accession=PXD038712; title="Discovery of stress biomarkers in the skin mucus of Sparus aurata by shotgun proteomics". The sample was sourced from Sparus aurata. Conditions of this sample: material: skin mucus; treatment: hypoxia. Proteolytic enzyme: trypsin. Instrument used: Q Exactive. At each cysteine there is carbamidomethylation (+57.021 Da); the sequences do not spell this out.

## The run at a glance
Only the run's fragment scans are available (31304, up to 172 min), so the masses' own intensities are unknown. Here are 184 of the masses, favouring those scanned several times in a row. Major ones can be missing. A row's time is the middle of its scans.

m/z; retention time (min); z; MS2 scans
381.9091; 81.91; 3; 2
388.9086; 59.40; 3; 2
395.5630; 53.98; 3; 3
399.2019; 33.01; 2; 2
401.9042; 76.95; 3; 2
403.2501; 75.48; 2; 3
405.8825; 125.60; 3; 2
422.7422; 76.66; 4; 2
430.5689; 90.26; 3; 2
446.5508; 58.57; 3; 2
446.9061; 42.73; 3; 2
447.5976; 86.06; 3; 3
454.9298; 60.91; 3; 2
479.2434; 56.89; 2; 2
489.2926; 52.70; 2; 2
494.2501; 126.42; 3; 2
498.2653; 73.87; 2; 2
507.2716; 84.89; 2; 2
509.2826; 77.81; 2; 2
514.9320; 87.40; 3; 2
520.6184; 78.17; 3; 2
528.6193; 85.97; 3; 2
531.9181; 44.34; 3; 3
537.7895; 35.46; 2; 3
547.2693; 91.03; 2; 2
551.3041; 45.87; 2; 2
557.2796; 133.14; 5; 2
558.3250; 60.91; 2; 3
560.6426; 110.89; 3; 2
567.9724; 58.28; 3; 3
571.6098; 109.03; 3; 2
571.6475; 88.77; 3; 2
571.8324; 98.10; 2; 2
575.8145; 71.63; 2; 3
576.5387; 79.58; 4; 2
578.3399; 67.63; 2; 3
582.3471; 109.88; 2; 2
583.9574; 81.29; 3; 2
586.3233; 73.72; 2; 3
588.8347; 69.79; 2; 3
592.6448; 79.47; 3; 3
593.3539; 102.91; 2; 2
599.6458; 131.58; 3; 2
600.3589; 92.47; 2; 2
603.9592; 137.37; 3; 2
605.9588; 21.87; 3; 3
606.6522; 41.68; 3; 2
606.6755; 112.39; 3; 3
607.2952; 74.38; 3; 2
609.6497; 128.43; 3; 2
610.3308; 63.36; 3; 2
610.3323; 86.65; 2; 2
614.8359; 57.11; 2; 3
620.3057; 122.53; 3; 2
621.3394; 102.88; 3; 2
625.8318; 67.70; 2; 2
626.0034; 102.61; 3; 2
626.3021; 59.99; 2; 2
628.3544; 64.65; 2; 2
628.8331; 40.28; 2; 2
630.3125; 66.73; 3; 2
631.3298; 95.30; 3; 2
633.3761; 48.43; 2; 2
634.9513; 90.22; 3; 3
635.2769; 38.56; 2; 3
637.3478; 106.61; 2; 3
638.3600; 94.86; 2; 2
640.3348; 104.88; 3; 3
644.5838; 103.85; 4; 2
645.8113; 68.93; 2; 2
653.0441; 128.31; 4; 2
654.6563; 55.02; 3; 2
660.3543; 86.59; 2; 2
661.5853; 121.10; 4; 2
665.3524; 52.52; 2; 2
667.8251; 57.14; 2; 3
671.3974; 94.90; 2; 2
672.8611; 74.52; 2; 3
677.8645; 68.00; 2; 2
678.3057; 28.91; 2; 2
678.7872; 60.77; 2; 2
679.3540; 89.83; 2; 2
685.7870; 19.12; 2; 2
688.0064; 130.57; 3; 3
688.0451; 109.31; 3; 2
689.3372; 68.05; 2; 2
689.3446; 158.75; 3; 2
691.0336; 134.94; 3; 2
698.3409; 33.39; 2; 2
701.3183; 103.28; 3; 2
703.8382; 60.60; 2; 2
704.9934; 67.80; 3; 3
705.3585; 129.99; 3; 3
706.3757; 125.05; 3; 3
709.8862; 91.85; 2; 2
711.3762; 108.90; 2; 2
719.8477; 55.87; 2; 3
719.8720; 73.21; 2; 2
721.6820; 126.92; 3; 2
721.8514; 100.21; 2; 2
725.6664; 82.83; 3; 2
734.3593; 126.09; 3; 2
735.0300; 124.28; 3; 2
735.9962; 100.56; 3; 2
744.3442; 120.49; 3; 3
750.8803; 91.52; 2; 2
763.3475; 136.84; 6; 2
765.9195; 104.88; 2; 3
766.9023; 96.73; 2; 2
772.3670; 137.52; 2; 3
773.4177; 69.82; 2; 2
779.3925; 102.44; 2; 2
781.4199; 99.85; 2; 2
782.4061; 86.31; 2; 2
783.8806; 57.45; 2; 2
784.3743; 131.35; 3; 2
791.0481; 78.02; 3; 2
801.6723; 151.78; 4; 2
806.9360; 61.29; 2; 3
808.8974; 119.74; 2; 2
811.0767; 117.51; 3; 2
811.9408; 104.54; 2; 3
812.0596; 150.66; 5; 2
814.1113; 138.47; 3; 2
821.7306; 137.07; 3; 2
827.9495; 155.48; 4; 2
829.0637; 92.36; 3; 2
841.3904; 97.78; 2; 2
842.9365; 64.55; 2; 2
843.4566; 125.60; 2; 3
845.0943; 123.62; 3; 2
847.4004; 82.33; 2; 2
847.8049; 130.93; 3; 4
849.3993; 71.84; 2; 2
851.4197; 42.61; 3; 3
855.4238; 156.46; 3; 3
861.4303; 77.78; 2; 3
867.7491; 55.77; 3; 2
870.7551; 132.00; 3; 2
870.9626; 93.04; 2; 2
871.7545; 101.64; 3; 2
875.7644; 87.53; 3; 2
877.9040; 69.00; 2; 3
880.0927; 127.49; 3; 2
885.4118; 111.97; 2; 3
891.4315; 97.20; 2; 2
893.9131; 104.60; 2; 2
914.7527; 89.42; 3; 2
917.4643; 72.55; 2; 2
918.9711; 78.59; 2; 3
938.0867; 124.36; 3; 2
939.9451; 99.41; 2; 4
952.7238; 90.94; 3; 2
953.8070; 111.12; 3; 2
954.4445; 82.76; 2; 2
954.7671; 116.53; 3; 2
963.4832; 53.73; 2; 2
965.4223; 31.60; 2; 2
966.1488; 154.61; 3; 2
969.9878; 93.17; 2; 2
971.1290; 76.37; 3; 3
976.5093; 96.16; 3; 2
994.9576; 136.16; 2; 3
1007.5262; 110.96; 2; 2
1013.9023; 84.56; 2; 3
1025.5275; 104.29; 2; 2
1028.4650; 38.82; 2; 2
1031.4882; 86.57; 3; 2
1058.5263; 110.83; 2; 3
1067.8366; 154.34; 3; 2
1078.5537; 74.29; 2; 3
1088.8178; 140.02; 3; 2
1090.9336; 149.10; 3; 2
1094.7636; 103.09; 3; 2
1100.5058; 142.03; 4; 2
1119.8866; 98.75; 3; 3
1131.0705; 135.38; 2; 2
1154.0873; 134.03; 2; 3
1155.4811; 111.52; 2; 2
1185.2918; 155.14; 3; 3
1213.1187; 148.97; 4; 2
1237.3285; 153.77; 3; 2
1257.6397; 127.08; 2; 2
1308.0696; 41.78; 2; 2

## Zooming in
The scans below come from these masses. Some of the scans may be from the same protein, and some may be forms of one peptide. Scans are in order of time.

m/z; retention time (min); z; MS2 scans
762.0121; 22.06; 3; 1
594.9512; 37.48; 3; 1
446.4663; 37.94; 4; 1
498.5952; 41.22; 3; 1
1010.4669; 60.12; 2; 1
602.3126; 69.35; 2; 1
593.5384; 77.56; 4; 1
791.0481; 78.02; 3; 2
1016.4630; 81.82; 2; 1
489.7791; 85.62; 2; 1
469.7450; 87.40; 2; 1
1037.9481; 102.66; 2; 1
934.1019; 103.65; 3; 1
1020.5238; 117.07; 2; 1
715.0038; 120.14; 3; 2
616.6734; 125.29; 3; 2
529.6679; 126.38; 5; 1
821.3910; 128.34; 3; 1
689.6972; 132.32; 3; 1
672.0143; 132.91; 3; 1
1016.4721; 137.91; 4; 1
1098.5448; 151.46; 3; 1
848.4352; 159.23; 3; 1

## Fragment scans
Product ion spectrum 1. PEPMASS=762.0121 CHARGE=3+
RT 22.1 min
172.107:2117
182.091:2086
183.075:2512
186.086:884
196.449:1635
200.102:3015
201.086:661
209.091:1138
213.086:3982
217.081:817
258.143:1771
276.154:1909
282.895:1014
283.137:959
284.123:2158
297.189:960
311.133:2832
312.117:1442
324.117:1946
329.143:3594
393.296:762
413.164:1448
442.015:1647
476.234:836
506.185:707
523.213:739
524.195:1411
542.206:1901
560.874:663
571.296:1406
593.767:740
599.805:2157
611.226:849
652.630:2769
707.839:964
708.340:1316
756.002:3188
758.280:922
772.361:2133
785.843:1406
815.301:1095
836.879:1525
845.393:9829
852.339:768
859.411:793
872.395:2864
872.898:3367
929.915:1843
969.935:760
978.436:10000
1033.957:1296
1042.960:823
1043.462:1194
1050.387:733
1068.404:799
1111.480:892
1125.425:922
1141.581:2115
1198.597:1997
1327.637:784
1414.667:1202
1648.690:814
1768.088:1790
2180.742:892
Hits:
  QAEPDAEESEGPAKPSANAEEK (99%)
Fragment ions: y2 = 276.15 | y4 = 476.23 | y8 = 845.39 | y11 = 1141.58 | y11 2+ = 571.30 | y12 = 1198.60 | y12 2+ = 599.81 | y13 = 1327.64 | y14 = 1414.67 | y14 2+ = 707.84 | y15 2+ = 772.36 | y16 2+ = 836.88 | y17 2+ = 872.40 | y18 2+ = 929.92 | y19 2+ = 978.44 | y19 3+ = 652.63 | y20 2+ = 1042.96 | b2 = 200.10 | b3 = 329.14 | y2-H2O = 258.14 | y19-NH3 2+ = 969.94 | y20-H2O 2+ = 1033.96 | b2-H2O = 182.09 | b2-NH3 = 183.08 | b3-H2O = 311.13 | b3-NH3 = 312.12 | b5-H2O = 523.21 | b5-NH3 = 524.20 | b8-H2O = 852.34 | b10-H2O = 1068.40 | b11-H2O = 1125.43 | a2 = 172.11 | precursor-H2O 3+ = 756.00 | AN internal = 186.09 | AE internal = 201.09 | PD internal = 213.09 | ES internal = 217.08 | PDA internal = 284.12 | PAK internal = 297.19 | AEPD internal = 413.16 | PDAEE internal = 542.21 | y14 2+ isotope = 708.34 | y17 2+ isotope = 872.90 | y20 2+ isotope = 1043.46

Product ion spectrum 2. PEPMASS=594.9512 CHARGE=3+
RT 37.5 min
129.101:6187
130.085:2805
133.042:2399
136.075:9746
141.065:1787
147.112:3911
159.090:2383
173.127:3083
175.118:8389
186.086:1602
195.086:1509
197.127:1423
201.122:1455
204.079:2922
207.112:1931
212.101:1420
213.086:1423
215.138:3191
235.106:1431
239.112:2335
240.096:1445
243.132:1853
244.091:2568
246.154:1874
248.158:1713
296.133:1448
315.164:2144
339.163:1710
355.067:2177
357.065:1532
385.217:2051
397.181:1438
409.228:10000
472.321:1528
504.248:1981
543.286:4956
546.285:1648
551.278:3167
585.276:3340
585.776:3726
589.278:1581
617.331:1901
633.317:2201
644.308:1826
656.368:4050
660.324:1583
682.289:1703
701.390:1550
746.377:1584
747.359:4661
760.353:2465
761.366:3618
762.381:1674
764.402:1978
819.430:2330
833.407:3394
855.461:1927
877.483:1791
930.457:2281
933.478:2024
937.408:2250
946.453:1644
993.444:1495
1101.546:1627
Hits:
  WATHGEPSAVNSHPHR (99%)
Fragment ions: y1 = 175.12 | y3 = 409.23 | y4 = 546.29 | y5 = 633.32 | y6 = 747.36 | y10 = 1101.55 | y10 2+ = 551.28 | y12 2+ = 644.31 | b6 = 682.29 | b9 = 937.41 | precursor-NH3 3+ = 589.28 | THG internal = 296.13 | imm. W = 159.09
Likely also present: CADDSETANYISAHTK (3+), giving y1 = 147.11 | y2 = 248.16 | y3 = 385.22 | y5 = 543.29 | y6 = 656.37 | y7 = 819.43 | y8 = 933.48

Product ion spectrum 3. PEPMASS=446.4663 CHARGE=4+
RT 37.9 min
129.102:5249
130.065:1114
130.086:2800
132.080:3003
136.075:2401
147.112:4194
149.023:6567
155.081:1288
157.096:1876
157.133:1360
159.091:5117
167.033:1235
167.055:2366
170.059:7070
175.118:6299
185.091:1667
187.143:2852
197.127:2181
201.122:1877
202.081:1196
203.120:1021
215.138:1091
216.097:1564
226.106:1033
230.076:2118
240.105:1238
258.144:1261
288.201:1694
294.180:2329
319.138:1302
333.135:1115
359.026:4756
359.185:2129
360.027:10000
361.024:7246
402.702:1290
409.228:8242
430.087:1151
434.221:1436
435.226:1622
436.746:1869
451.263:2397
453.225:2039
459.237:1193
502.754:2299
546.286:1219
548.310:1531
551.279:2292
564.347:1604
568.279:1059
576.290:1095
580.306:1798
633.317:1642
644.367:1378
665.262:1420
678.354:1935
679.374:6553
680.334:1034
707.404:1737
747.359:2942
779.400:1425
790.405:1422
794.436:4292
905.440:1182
The same neutral mass as scan 2, in a different charge state and at about the same time. The peaks in common include scan 2's y1, y3, y4, y5, y6 and y10 2+.
Hits:
  WATHGEPSAVNSHPHR (99%)
Fragment ions: y1 = 175.12 | y3 = 409.23 | y4 = 546.29 | y5 = 633.32 | y6 = 747.36 | y8 2+ = 459.24 | y9 2+ = 502.75 | y10 2+ = 551.28 | imm. W = 159.09

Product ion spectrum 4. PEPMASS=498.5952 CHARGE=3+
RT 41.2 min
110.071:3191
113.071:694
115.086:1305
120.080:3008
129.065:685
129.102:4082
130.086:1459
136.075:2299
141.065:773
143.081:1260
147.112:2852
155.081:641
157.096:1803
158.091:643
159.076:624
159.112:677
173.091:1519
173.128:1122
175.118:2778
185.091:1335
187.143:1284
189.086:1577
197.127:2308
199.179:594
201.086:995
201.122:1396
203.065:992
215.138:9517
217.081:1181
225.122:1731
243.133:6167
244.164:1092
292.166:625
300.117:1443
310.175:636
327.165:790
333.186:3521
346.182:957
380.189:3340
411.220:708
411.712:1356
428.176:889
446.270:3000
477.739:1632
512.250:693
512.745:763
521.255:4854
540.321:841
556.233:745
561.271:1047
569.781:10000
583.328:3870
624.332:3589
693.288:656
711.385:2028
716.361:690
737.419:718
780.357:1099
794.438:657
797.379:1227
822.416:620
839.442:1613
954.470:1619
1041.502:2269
Hits:
  ELIPSDQQHLSAR (99%)
Fragment ions: y1 = 175.12 | y3 = 333.19 | y4 = 446.27 | y5 = 583.33 | y5 2+ = 292.17 | y6 = 711.39 | y7 = 839.44 | y8 = 954.47 | y8 2+ = 477.74 | y9 = 1041.50 | y9 2+ = 521.26 | y10 2+ = 569.78 | y10 3+ = 380.19 | b2 = 243.13 | y1-NH3 = 158.09 | y7-NH3 = 822.42 | y7-H2O 2+ = 411.22 | y7-NH3 2+ = 411.71 | y9-H2O 2+ = 512.25 | y9-NH3 2+ = 512.75 | y10-NH3 2+ = 561.27 | b2-H2O = 225.12 | a2 = 215.14 | SA-H2O internal = 141.07 | PS-CO internal = 157.10 | SA internal = 159.08 | LS-CO internal = 173.13 | PS internal = 185.09 | LS internal = 201.12 | SD internal = 203.07 | PSD internal = 300.12 | PSDQ internal = 428.18 | PSDQQ internal = 556.23 | PSDQQH internal = 693.29 | imm. H = 110.07

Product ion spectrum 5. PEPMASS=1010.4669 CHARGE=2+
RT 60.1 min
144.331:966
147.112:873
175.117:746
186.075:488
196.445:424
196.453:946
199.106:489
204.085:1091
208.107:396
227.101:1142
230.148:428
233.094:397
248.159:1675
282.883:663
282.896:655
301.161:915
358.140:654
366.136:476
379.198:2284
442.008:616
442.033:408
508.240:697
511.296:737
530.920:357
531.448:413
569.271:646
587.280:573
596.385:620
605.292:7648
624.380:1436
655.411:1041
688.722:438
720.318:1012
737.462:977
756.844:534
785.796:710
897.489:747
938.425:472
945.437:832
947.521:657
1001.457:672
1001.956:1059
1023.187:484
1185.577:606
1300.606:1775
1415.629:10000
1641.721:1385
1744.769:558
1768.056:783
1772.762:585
Hits:
  SGRPIILCCQDDPEMTK (99%)
Fragment ions: y1 = 147.11 | y2 = 248.16 | y3 = 379.20 | y4 = 508.24 | y5 = 605.29 | y6 = 720.32 | b3 = 301.16 | b5 = 511.30 | b6 = 624.38 | b7 = 737.46 | b8 = 897.49 | b10 = 1185.58 | b11 = 1300.61 | b12 = 1415.63 | b13 2+ = 756.84 | b14 = 1641.72 | b15 = 1772.76 | y2-H2O = 230.15 | y5-H2O = 587.28 | a6 = 596.39 | a15 = 1744.77 | precursor-H2O 2+ = 1001.46 | precursor-NH3 2+ = 1001.96 | PE-CO internal = 199.11 | PE internal = 227.10 | MT internal = 233.09 | PEM internal = 358.14

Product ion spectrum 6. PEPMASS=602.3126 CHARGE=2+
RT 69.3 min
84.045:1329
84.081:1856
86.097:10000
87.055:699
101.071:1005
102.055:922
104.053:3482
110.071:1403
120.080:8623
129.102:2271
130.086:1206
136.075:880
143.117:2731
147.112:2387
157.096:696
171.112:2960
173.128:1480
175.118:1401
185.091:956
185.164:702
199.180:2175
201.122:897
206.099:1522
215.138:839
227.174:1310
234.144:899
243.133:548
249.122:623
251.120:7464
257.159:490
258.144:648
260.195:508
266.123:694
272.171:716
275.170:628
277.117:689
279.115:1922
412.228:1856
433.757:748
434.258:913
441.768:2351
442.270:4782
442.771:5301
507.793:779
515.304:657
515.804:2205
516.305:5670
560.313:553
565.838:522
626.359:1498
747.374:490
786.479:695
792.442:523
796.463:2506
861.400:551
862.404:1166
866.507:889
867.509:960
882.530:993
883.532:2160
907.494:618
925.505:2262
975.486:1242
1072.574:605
Hits:
  MFEGLTLHQK (99%)
Fragment ions: y1 = 147.11 | y2 = 275.17 | y3 = 412.23 | y5 = 626.36 | y7 = 796.46 | y8 = 925.51 | y9 = 1072.57 | b2 = 279.12 | y1-H2O = 129.10 | y1-NH3 = 130.09 | y2-H2O = 257.16 | y2-NH3 = 258.14 | y8-H2O = 907.49 | a2 = 251.12 | GL-CO internal = 143.12 | GL internal = 171.11 | LT internal = 215.14 | FE-CO internal = 249.12 | HQ internal = 266.12 | FE internal = 277.12 | imm. E-H2O = 84.05 | imm. K-NH3 = 84.08 | imm. L/I = 86.10 | imm. Q = 101.07 | imm. E = 102.06 | imm. M = 104.05 | imm. H = 110.07 | imm. F = 120.08

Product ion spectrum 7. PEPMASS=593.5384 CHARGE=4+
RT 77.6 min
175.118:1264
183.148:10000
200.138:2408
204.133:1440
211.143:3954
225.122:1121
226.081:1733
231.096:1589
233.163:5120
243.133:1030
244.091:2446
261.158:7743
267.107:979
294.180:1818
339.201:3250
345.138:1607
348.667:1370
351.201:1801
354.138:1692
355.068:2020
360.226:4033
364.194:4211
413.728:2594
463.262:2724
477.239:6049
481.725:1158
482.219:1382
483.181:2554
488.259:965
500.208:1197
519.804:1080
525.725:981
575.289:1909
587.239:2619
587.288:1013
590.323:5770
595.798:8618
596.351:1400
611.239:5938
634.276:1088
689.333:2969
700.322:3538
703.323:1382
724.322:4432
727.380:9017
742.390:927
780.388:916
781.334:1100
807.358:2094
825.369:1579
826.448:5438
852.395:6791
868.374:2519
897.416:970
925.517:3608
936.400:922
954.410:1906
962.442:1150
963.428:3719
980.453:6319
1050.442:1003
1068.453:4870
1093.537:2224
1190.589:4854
Hits:
  SEHEQLTENIPIQYNSGHFK (99%)
Fragment ions: y2 = 294.18 | y4 = 488.26 | y5 = 575.29 | y6 = 689.33 | y7 = 852.40 | y8 = 980.45 | y9 = 1093.54 | y10 = 1190.59 | y10 2+ = 595.80 | b3 = 354.14 | b4 = 483.18 | b5 = 611.24 | b6 = 724.32 | b7 = 825.37 | b8 = 954.41 | b9 = 1068.45 | y8-H2O = 962.44 | y8-NH3 = 963.43 | y8-H2O 2+ = 481.73 | y8-NH3 2+ = 482.22 | y10-NH3 2+ = 587.29 | b7-H2O = 807.36 | b8-H2O = 936.40 | b9-H2O = 1050.44 | b9-H2O 2+ = 525.73 | PIQ internal = 339.20 | TEN internal = 345.14

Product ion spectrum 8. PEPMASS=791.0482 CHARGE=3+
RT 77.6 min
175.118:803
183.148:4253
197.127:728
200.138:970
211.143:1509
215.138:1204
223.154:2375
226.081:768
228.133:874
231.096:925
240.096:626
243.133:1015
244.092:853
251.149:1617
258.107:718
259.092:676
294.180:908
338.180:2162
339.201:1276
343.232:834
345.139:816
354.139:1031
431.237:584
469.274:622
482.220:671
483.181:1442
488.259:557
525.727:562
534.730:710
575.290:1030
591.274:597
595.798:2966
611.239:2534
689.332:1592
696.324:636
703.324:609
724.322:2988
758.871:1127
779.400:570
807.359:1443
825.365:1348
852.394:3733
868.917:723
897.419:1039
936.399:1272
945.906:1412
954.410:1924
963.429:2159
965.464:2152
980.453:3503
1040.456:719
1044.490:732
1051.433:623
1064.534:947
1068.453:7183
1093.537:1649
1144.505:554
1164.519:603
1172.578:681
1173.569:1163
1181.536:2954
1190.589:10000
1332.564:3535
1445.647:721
Same neutral mass as scan 7, at another charge and at about the same time. Shared peaks include that scan's y4, y5, y6, y7, y8, y9, y10 and y10 2+.
Hits:
  SEHEQLTENIPIQYNSGHFK (99%)
Fragment ions: y2 = 294.18 | y3 = 431.24 | y4 = 488.26 | y5 = 575.29 | y6 = 689.33 | y7 = 852.39 | y8 = 980.45 | y9 = 1093.54 | y10 = 1190.59 | y10 2+ = 595.80 | b3 = 354.14 | b4 = 483.18 | b5 = 611.24 | b6 = 724.32 | b7 = 825.37 | b8 = 954.41 | b9 = 1068.45 | b9 2+ = 534.73 | b10 = 1181.54 | b10 2+ = 591.27 | y8-NH3 = 963.43 | y8-NH3 2+ = 482.22 | y10-H2O = 1172.58 | y10-NH3 = 1173.57 | b7-H2O = 807.36 | b8-H2O = 936.40 | b9-NH3 = 1051.43 | b9-H2O 2+ = 525.73 | b10-NH3 = 1164.52 | a6 = 696.32 | a9 = 1040.46 | IP-CO internal = 183.15 | LT-H2O internal = 197.13 | NI-CO internal = 200.14 | IP internal = 211.14 | LT internal = 215.14 | EN-H2O internal = 226.08 | NI internal = 228.13 | TE internal = 231.10 | EQ-H2O internal = 240.10 | EN internal = 244.09 | EQ internal = 258.11 | PIQ internal = 339.20 | TEN internal = 345.14

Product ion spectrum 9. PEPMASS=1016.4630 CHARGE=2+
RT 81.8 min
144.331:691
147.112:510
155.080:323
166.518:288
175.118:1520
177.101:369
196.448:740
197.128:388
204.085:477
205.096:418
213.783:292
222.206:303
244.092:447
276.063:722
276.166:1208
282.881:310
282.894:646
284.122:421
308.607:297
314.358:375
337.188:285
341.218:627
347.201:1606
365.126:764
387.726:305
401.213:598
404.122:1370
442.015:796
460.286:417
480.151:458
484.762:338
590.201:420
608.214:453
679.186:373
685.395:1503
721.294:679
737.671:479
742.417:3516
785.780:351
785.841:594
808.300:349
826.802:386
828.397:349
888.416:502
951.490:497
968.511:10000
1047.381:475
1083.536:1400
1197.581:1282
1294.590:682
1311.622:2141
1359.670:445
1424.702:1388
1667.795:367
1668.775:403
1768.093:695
Hits:
  GFCDQLNNDPEGPQLATR (99%)
Fragment ions: y1 = 175.12 | y2 = 276.17 | y3 = 347.20 | y4 = 460.29 | y6 = 685.40 | y7 = 742.42 | y9 = 968.51 | y9 2+ = 484.76 | y10 = 1083.54 | y11 = 1197.58 | y12 = 1311.62 | y13 = 1424.70 | y15 = 1667.80 | b2 = 205.10 | b3 = 365.13 | b4 = 480.15 | b5 = 608.21 | b6 = 721.29 | y9-NH3 = 951.49 | y12-NH3 = 1294.59 | b5-H2O = 590.20 | b9-NH3 = 1047.38 | a2 = 177.10 | GP internal = 155.08 | DQ internal = 244.09 | CD internal = 276.06 | PEG internal = 284.12 | CDQ internal = 404.12

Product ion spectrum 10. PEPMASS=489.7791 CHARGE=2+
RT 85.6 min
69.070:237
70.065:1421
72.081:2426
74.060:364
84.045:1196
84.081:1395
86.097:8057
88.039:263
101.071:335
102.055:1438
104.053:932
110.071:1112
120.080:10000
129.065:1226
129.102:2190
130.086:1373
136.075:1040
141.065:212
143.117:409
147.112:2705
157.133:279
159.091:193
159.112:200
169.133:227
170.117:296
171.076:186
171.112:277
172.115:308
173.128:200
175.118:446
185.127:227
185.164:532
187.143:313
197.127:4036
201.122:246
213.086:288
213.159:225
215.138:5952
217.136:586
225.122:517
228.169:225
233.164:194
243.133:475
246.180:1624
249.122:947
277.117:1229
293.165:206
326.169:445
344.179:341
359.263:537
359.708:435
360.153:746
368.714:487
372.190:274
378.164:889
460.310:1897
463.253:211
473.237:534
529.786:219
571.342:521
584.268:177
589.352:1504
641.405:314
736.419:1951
Hits:
  EIFETLVK (99%)
Fragment ions: y1 = 147.11 | y2 = 246.18 | y3 = 359.26 | y4 = 460.31 | y5 = 589.35 | y6 = 736.42 | y6 2+ = 368.71 | b2 = 243.13 | y1-H2O = 129.10 | y1-NH3 = 130.09 | y2-H2O = 228.17 | y5-H2O = 571.34 | y6-H2O 2+ = 359.71 | b2-H2O = 225.12 | b3-H2O = 372.19 | a1 = 102.06 | a2 = 215.14 | LV-CO internal = 185.16 | LV internal = 213.16 | FE-CO internal = 249.12 | FE internal = 277.12 | ETL-H2O internal = 326.17 | ETL internal = 344.18 | FET-H2O internal = 360.15 | FET internal = 378.16 | imm. V = 72.08 | imm. T = 74.06 | imm. E-H2O = 84.05 | imm. K-NH3 = 84.08 | imm. L/I = 86.10 | imm. F = 120.08

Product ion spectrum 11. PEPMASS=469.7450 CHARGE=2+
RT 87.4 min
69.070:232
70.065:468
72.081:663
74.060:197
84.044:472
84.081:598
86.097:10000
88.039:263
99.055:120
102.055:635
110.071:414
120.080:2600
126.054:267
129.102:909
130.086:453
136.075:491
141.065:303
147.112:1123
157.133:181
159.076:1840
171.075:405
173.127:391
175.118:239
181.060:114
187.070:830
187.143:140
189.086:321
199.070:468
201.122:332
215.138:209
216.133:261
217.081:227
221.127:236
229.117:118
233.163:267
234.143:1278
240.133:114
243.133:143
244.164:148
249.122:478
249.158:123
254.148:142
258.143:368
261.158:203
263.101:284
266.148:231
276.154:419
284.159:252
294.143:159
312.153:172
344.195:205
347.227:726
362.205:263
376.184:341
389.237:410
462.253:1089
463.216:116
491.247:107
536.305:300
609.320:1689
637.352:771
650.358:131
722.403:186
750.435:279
Hits:
  ESIFDLSK (99%)
Fragment ions: y1 = 147.11 | y2 = 234.14 | y3 = 347.23 | y4 = 462.25 | y5 = 609.32 | y6 = 722.40 | b2 = 217.08 | y1-H2O = 129.10 | y1-NH3 = 130.09 | y2-H2O = 216.13 | b2-H2O = 199.07 | b3-H2O = 312.15 | a1 = 102.06 | a2 = 189.09 | SI-CO internal = 173.13 | SI internal = 201.12 | DL internal = 229.12 | IF-CO internal = 233.16 | IF internal = 261.16 | FD internal = 263.10 | IFD internal = 376.18 | SIFD internal = 463.22 | imm. E-H2O = 84.04 | imm. K-NH3 = 84.08 | imm. L/I = 86.10 | imm. D = 88.04 | imm. F = 120.08
Likely also present: DAITFLEK (2+), giving b2 = 187.07 | y2 = 276.15 | y3 = 389.24 | y4 = 536.31 | y5 = 637.35 | y6 = 750.44

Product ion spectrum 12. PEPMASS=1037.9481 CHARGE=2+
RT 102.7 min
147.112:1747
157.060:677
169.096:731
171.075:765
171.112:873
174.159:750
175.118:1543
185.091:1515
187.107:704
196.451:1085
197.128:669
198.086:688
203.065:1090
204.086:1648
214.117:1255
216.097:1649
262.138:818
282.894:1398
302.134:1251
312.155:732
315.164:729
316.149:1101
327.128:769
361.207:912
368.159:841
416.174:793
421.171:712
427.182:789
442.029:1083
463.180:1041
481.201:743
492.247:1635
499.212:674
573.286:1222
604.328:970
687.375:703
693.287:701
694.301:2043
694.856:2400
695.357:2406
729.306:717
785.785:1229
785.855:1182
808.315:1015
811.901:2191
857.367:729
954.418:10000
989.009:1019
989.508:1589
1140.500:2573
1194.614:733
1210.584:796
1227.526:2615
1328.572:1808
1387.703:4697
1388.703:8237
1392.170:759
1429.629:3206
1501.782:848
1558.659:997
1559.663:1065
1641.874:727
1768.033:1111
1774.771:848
Hits:
  SDVNTETTSWPYSDMVDK (99%)
Fragment ions: y1 = 147.11 | y2 = 262.14 | y3 = 361.21 | y4 = 492.25 | y6 = 694.30 | y7 = 857.37 | y8 = 954.42 | y9 = 1140.50 | y10 = 1227.53 | y11 = 1328.57 | y12 = 1429.63 | y13 = 1558.66 | b2 = 203.07 | b3 = 302.13 | b4 = 416.17 | b5-H2O = 499.21 | b7-H2O = 729.31 | VNT internal = 315.16 | PYSD internal = 463.18 | PYSDMV internal = 693.29 | y13 isotope = 1559.66

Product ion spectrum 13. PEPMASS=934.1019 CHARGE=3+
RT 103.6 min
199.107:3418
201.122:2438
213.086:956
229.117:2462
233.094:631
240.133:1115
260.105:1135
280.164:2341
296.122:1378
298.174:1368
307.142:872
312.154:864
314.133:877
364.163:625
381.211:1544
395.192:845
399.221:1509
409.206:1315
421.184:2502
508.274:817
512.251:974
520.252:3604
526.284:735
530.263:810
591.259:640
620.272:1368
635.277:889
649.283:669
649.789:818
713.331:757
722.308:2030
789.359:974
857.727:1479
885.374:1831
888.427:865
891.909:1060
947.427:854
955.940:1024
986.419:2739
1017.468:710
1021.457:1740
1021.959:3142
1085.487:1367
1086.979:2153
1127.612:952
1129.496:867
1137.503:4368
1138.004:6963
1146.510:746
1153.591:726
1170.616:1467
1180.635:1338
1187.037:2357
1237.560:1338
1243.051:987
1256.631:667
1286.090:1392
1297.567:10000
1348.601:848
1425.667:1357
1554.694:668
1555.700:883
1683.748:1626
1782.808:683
Hits: not identified

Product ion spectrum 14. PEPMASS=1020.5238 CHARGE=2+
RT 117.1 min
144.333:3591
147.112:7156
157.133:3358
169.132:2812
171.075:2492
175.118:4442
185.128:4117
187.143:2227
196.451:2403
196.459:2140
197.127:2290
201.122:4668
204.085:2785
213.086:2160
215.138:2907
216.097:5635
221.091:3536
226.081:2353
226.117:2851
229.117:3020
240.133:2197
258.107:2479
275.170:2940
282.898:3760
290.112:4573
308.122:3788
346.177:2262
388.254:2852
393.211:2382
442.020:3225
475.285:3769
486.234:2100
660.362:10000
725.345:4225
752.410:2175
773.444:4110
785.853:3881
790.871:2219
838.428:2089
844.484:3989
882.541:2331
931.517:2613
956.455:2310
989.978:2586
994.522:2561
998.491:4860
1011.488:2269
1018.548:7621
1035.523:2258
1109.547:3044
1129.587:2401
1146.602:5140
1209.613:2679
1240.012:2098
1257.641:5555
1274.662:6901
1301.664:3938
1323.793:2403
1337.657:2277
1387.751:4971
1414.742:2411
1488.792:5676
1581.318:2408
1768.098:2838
Hits:
  GYSLMTLQQSSALGGASLGAK (99%)
Fragment ions: y1 = 147.11 | y3 = 275.17 | y4 = 388.25 | y5 = 475.29 | y8 = 660.36 | y9 = 773.44 | y10 = 844.48 | y11 = 931.52 | y12 = 1018.55 | y13 = 1146.60 | y14 = 1274.66 | y15 = 1387.75 | y16 = 1488.79 | b2 = 221.09 | b3 = 308.12 | y2-NH3 = 201.12 | y13-NH3 = 1129.59 | y14-NH3 = 1257.64 | b3-H2O = 290.11 | AL-CO internal = 157.13 | AL internal = 185.13 | TL-CO internal = 187.14 | TL-H2O internal = 197.13 | TL internal = 215.14 | QS internal = 216.10 | LMT internal = 346.18

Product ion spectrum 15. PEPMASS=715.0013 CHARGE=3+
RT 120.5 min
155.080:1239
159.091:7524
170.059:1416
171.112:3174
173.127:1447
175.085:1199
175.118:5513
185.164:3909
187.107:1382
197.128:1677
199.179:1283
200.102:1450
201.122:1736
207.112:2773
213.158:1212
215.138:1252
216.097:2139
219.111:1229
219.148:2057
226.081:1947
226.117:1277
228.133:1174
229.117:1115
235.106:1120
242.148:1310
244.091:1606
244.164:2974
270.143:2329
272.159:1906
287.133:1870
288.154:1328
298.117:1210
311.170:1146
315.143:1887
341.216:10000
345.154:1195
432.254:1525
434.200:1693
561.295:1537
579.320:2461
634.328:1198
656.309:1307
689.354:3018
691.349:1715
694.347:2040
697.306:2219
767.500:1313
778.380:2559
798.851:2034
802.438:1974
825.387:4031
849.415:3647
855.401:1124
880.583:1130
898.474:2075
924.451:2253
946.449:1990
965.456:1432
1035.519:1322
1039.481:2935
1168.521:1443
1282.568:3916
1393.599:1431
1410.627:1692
Hits:
  FSQALWQNEDVMDEFKR (99%)
Fragment ions: y1 = 175.12 | y4 = 579.32 | y5 = 694.35 | y6 = 825.39 | y7 = 924.45 | y8 = 1039.48 | y9 = 1168.52 | y10 = 1282.57 | y11 = 1410.63 | y12 2+ = 798.85 | y13 2+ = 855.40 | b2 = 235.11 | b4 = 434.20 | y11-NH3 = 1393.60 | y11-NH3 2+ = 697.31 | b3-H2O = 345.15 | a2 = 207.11 | SQA internal = 287.13 | imm. W = 159.09

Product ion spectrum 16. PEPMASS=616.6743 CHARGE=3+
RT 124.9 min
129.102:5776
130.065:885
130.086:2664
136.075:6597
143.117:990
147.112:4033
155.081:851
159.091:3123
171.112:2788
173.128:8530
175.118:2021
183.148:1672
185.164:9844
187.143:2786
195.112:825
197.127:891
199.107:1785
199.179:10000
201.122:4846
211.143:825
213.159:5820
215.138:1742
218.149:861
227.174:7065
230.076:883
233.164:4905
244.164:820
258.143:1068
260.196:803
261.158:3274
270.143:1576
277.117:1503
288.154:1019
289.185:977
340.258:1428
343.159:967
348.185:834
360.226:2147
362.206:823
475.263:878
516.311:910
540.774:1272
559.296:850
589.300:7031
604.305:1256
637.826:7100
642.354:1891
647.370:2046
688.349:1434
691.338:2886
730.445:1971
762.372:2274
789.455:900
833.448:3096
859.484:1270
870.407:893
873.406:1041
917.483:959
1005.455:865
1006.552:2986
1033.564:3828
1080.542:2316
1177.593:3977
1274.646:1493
Hits:
  VIFITPPPLHEAAWEK (99%)
Fragment ions: y1 = 147.11 | y5 = 604.31 | y7 = 870.41 | y9 = 1080.54 | y9 2+ = 540.77 | y10 = 1177.59 | y10 2+ = 589.30 | y11 = 1274.65 | y11 2+ = 637.83 | y12 2+ = 688.35 | b2 = 213.16 | b3 = 360.23 | y1-H2O = 129.10 | y1-NH3 = 130.09 | y2-H2O = 258.14 | a2 = 185.16 | FIT internal = 362.21 | imm. W = 159.09
Likely also present: LIILNDYDQASEWAAK (3+), giving y2 = 218.15 | b2 = 227.17 | y3 = 289.19 | b3 = 340.26 | y4 = 475.26 | y6 = 691.34 | y7 = 762.37 | y9 = 1005.46

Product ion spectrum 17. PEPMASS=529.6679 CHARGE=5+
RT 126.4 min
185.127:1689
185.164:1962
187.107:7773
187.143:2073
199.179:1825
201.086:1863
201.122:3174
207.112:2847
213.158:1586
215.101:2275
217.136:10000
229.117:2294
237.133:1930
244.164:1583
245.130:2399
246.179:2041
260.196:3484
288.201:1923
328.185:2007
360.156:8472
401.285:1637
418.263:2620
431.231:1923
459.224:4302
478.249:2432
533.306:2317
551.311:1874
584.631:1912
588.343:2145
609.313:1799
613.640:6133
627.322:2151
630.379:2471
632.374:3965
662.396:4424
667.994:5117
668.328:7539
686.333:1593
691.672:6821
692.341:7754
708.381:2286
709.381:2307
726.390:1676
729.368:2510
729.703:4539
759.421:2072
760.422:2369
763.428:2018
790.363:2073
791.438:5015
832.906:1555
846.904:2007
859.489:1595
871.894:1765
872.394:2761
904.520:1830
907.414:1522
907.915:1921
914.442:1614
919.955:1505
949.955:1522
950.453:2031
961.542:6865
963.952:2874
Hits:
  MIDVIAYSWRVPEEERHDSALK (90%)
Fragment ions: y2 = 260.20 | y4 = 418.26 | y8 2+ = 478.25 | y14 3+ = 584.63 | y15 2+ = 919.96 | y15 3+ = 613.64 | y16 3+ = 667.99 | y17 3+ = 691.67 | y18 3+ = 729.37 | b2 = 245.13 | b3 = 360.16 | b4 = 459.22 | y4-NH3 2+ = 201.12 | a2 = 217.14 | a4 = 431.23 | IDV internal = 328.19 | y16 3+ isotope = 668.33 | y18 3+ isotope = 729.70

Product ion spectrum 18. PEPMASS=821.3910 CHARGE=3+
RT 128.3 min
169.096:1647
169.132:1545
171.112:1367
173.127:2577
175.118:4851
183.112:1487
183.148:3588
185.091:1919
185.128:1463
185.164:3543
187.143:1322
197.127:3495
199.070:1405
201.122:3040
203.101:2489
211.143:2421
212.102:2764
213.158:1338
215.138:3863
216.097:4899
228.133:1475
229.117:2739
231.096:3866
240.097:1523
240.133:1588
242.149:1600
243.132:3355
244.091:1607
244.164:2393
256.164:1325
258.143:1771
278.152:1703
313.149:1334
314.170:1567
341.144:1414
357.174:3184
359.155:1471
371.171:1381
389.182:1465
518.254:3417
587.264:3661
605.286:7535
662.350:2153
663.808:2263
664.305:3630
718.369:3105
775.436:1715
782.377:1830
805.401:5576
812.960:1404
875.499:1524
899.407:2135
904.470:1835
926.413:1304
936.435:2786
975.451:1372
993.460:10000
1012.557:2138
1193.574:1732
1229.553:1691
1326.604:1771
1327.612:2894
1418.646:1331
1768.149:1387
Hits:
  TEAGLDPNTPLCSLGMSLSGGEQK (90%)
Fragment ions: y5 = 518.25 | y6 = 605.29 | y7 = 718.37 | y8 = 805.40 | y9 = 936.44 | y10 = 993.46 | y12 = 1193.57 | y15 2+ = 782.38 | b2 = 231.10 | b4 = 359.16 | b6 = 587.26 | b9 = 899.41 | y2-NH3 = 258.14 | y10-H2O = 975.45 | b4-H2O = 341.14 | a2 = 203.10 | AGL internal = 242.15 | GGE internal = 244.09 | PNT internal = 313.15 | AGLD internal = 357.17 | PLC internal = 371.17 | SLGM internal = 389.18

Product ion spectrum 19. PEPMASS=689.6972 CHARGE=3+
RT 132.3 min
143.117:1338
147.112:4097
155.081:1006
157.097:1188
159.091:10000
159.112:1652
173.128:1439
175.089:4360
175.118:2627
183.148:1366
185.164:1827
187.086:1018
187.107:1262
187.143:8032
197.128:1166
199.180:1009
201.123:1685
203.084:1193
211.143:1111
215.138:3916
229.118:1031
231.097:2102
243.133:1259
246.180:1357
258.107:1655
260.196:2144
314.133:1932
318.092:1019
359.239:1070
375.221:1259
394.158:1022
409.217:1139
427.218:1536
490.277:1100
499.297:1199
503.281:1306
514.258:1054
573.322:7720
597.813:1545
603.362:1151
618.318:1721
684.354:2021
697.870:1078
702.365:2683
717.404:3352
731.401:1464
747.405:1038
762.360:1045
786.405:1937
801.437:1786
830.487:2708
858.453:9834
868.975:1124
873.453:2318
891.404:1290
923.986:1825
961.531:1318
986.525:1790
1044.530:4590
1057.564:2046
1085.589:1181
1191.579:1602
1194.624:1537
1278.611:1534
Hits: not identified
A peptide near this m/z would explain some peaks: AMQELVSLHAISPWGAEVK (3+), giving y1 = 147.11 | b2 = 203.08 | y2 = 246.18 | y3 = 375.22 | y5 = 503.28 | y9 = 986.53 | y10 = 1057.56 | y11 = 1194.62

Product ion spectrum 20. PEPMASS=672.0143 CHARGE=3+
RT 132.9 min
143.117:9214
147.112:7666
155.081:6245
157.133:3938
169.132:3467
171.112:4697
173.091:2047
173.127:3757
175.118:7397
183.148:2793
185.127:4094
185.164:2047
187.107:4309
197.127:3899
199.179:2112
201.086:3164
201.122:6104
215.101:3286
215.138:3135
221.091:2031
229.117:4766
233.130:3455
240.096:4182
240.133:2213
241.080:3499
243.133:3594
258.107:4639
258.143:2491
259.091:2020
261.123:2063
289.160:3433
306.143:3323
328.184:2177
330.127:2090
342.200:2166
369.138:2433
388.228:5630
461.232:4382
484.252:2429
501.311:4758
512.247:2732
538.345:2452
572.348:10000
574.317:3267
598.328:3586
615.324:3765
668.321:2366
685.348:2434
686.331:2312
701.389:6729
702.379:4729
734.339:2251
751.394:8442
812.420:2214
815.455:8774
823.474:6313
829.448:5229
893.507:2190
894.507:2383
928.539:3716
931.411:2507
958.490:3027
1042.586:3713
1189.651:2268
Hits:
  IDLENTLEQEQEALVNR (90%)
Fragment ions: y1 = 175.12 | y2 = 289.16 | y3 = 388.23 | y4 = 501.31 | y5 = 572.35 | y6 = 701.39 | y7 = 829.45 | y8 = 958.49 | b2 = 229.12 | b3 = 342.20 | b6 = 686.33 | y7-NH3 = 812.42 | b6-H2O = 668.32 | a2 = 201.12

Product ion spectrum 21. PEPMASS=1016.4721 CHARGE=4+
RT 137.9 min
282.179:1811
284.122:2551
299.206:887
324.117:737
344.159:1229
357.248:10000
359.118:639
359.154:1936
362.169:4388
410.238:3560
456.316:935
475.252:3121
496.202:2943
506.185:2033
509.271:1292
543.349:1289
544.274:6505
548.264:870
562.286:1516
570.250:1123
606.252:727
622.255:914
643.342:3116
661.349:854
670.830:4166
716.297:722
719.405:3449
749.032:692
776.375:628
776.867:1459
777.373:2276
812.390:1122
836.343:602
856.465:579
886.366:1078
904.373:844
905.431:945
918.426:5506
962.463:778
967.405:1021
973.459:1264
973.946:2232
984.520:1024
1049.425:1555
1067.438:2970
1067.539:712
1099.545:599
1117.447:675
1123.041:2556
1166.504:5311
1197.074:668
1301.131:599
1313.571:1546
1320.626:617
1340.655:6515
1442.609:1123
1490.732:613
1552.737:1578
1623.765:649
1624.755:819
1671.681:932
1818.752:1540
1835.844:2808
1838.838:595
Hits:
  VNSHYDSTYVFENDFPALQPDAPDPGSDQHPLFQSK (90%)
Fragment ions: y4 = 509.27 | y6 = 719.41 | y7 = 856.47 | y8 = 984.52 | y9 = 1099.55 | y12 = 1340.66 | y12 2+ = 670.83 | y14 = 1552.74 | y14 2+ = 776.87 | y15 = 1623.77 | y15 2+ = 812.39 | y17 = 1835.84 | y17 2+ = 918.43 | y21 2+ = 1123.04 | y21 3+ = 749.03 | b6 = 716.30 | b8 = 904.37 | b9 = 1067.44 | b10 = 1166.50 | b11 = 1313.57 | b12 = 1442.61 | b14 = 1671.68 | b14 2+ = 836.34 | b15 = 1818.75 | y18-H2O 2+ = 973.46 | y18-NH3 2+ = 973.95 | b3-NH3 = 284.12 | b8-H2O = 886.37 | b9-H2O = 1049.43 | PAL internal = 282.18 | END internal = 359.12 | PALQ internal = 410.24 | PDAPD internal = 496.20 | FEND internal = 506.19 | PGSDQH internal = 622.26 | y14 2+ isotope = 777.37 | y15 isotope = 1624.76

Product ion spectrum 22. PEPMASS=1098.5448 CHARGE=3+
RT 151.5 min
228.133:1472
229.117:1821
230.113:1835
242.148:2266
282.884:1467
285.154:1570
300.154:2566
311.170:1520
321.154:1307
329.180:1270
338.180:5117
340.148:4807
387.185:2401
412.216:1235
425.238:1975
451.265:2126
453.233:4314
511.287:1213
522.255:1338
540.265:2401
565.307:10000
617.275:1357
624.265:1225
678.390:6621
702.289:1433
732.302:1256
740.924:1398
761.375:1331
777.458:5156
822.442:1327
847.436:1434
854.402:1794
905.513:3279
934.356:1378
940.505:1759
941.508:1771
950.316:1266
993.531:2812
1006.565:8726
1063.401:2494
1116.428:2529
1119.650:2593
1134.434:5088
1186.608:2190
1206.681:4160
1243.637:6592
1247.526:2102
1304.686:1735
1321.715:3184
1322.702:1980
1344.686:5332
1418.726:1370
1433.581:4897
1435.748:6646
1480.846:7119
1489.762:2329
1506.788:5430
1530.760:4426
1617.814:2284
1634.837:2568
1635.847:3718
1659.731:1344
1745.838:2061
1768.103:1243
Hits:
  LASDTEDSDEALADILQANDSLTQVINLYR (90%)
Fragment ions: y2 = 338.18 | y3 = 451.27 | y4 = 565.31 | y5 = 678.39 | y6 = 777.46 | y7 = 905.51 | y8 = 1006.57 | y9 = 1119.65 | y10 = 1206.68 | y11 = 1321.72 | y12 = 1435.75 | y13 = 1506.79 | y14 = 1634.84 | b4 = 387.19 | b6 = 617.28 | b7 = 732.30 | b9 = 934.36 | b10 = 1063.40 | b11 = 1134.43 | b12 = 1247.53 | b14 = 1433.58 | y2-NH3 = 321.15 | y11-NH3 = 1304.69 | y12-NH3 = 1418.73 | y13-NH3 = 1489.76 | y14-NH3 = 1617.81 | b11-H2O = 1116.43 | QV internal = 228.13 | DI internal = 229.12 | TQ internal = 230.11 | LQ internal = 242.15 | LAD internal = 300.15 | TQV-H2O internal = 311.17 | TQV internal = 329.18 | y14 isotope = 1635.85

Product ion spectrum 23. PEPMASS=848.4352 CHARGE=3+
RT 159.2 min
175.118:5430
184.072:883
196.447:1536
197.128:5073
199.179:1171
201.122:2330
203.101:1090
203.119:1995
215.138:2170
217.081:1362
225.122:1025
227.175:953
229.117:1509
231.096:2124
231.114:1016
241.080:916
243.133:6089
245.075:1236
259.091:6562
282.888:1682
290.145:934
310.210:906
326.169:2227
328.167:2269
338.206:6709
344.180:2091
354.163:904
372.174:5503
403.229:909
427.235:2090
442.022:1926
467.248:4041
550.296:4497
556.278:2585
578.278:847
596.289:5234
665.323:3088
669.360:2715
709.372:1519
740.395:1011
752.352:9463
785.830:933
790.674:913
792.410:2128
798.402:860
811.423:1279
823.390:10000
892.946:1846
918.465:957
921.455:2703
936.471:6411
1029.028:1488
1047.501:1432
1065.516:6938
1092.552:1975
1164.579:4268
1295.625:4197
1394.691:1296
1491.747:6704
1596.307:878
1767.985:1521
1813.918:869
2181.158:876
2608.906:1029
Hits:
  (-17.03)-QILEELTELPVMVELASDFLDR (99%)
Fragment ions: y1 = 175.12 | y2 = 290.15 | y3 = 403.23 | y4 = 550.30 | y5 = 665.32 | y6 = 752.35 | y7 = 823.39 | y8 = 936.47 | y9 = 1065.52 | y10 = 1164.58 | y11 = 1295.63 | y12 = 1394.69 | y13 = 1491.75 | y21 3+ = 811.42 | b2 = 225.12 | b3 = 338.21 | b4 = 467.25 | b5 = 596.29 | b6 = 709.37 | y8-H2O = 918.47 | y9-H2O = 1047.50 | b5-H2O = 578.28 | b7-H2O = 792.41 | b8-H2O = 921.46 | a2 = 197.13 | a3 = 310.21 | IL-CO internal = 199.18 | VE-CO internal = 201.12 | TE-CO internal = 203.10 | VM-CO internal = 203.12 | LT internal = 215.14 | IL internal = 227.18 | VE internal = 229.12 | TE internal = 231.10 | VM internal = 231.11 | EE-H2O internal = 241.08 | LE internal = 243.13 | EE internal = 259.09 | ELT-H2O internal = 326.17 | PVM internal = 328.17 | ELT internal = 344.18 | LEE-H2O internal = 354.16 | LEE internal = 372.17 | PVMV internal = 427.24 | PVMVE internal = 556.28 | PVMVEL internal = 669.36

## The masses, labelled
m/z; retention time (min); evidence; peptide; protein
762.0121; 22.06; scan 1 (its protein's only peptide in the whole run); QAEPDAEESEGPAKPSANAEEK; PHF24 (rests on one peptide)
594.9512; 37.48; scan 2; WATHGEPSAVNSHPHR; GFPT2
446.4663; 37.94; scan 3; WATHGEPSAVNSHPHR; GFPT2
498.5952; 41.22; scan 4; ELIPSDQQHLSAR; CRYL1
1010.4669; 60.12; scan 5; SGRPIILCCQDDPEMTK; GFPT2
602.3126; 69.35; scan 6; MFEGLTLHQK; Glutathione S-transferase rho (A0A671U158)
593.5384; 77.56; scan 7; SEHEQLTENIPIQYNSGHFK; GFPT2
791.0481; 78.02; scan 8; SEHEQLTENIPIQYNSGHFK; GFPT2
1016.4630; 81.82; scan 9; GFCDQLNNDPEGPQLATR; GGA1
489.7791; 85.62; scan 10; EIFETLVK; GFPT2
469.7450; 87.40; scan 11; ESIFDLSK; LSM7
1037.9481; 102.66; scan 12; SDVNTETTSWPYSDMVDK; apobb.1
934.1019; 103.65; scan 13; no label; -
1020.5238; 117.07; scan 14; GYSLMTLQQSSALGGASLGAK; NAGK
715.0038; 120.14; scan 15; FSQALWQNEDVMDEFKR; dhrs4
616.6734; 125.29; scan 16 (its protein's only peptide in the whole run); VIFITPPPLHEAAWEK; IAH1 (rests on one peptide)
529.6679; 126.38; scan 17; MIDVIAYSWRVPEEERHDSALK; Glutathione S-transferase rho (A0A671U158)
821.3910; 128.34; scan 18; TEAGLDPNTPLCSLGMSLSGGEQK; NAGK
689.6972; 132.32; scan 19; no label; -
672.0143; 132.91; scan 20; IDLENTLEQEQEALVNR; CCDC6
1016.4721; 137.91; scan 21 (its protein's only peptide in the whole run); VNSHYDSTYVFENDFPALQPDAPDPGSDQHPLFQSK; GALT (rests on one peptide)
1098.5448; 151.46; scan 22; LASDTEDSDEALADILQANDSLTQVINLYR; GGA1
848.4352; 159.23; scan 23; (-17.03)-QILEELTELPVMVELASDFLDR; GFPT2

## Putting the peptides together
- Scans 2, 3, 5, 7, 8, 10 and 23: 5 peptides of glutamine--fructose-6-phosphate transaminase (isomerizing) (GFPT2, A0A671WFI5). These scans cover residues 18-25, 96-111, 213-232, 390-411 and 617-633 of its 685 residues.
- Scans 6 and 17: 2 peptides of Glutathione S-transferase rho (LOC115579343, A0A671U158). These scans cover residues 174-205 of its 296 residues.
- Scans 9 and 22: 2 peptides of Golgi-associated, gamma adaptin ear containing, ARF binding protein 1 (GGA1, A0A671XJN3). These scans cover residues 33-50 and 266-295 of its 656 residues.
- Scans 14 and 18: 2 peptides of N-acetyl-D-glucosamine kinase (NAGK, A0A671VP11). These scans cover residues 63-86 and 308-328 of its 354 residues.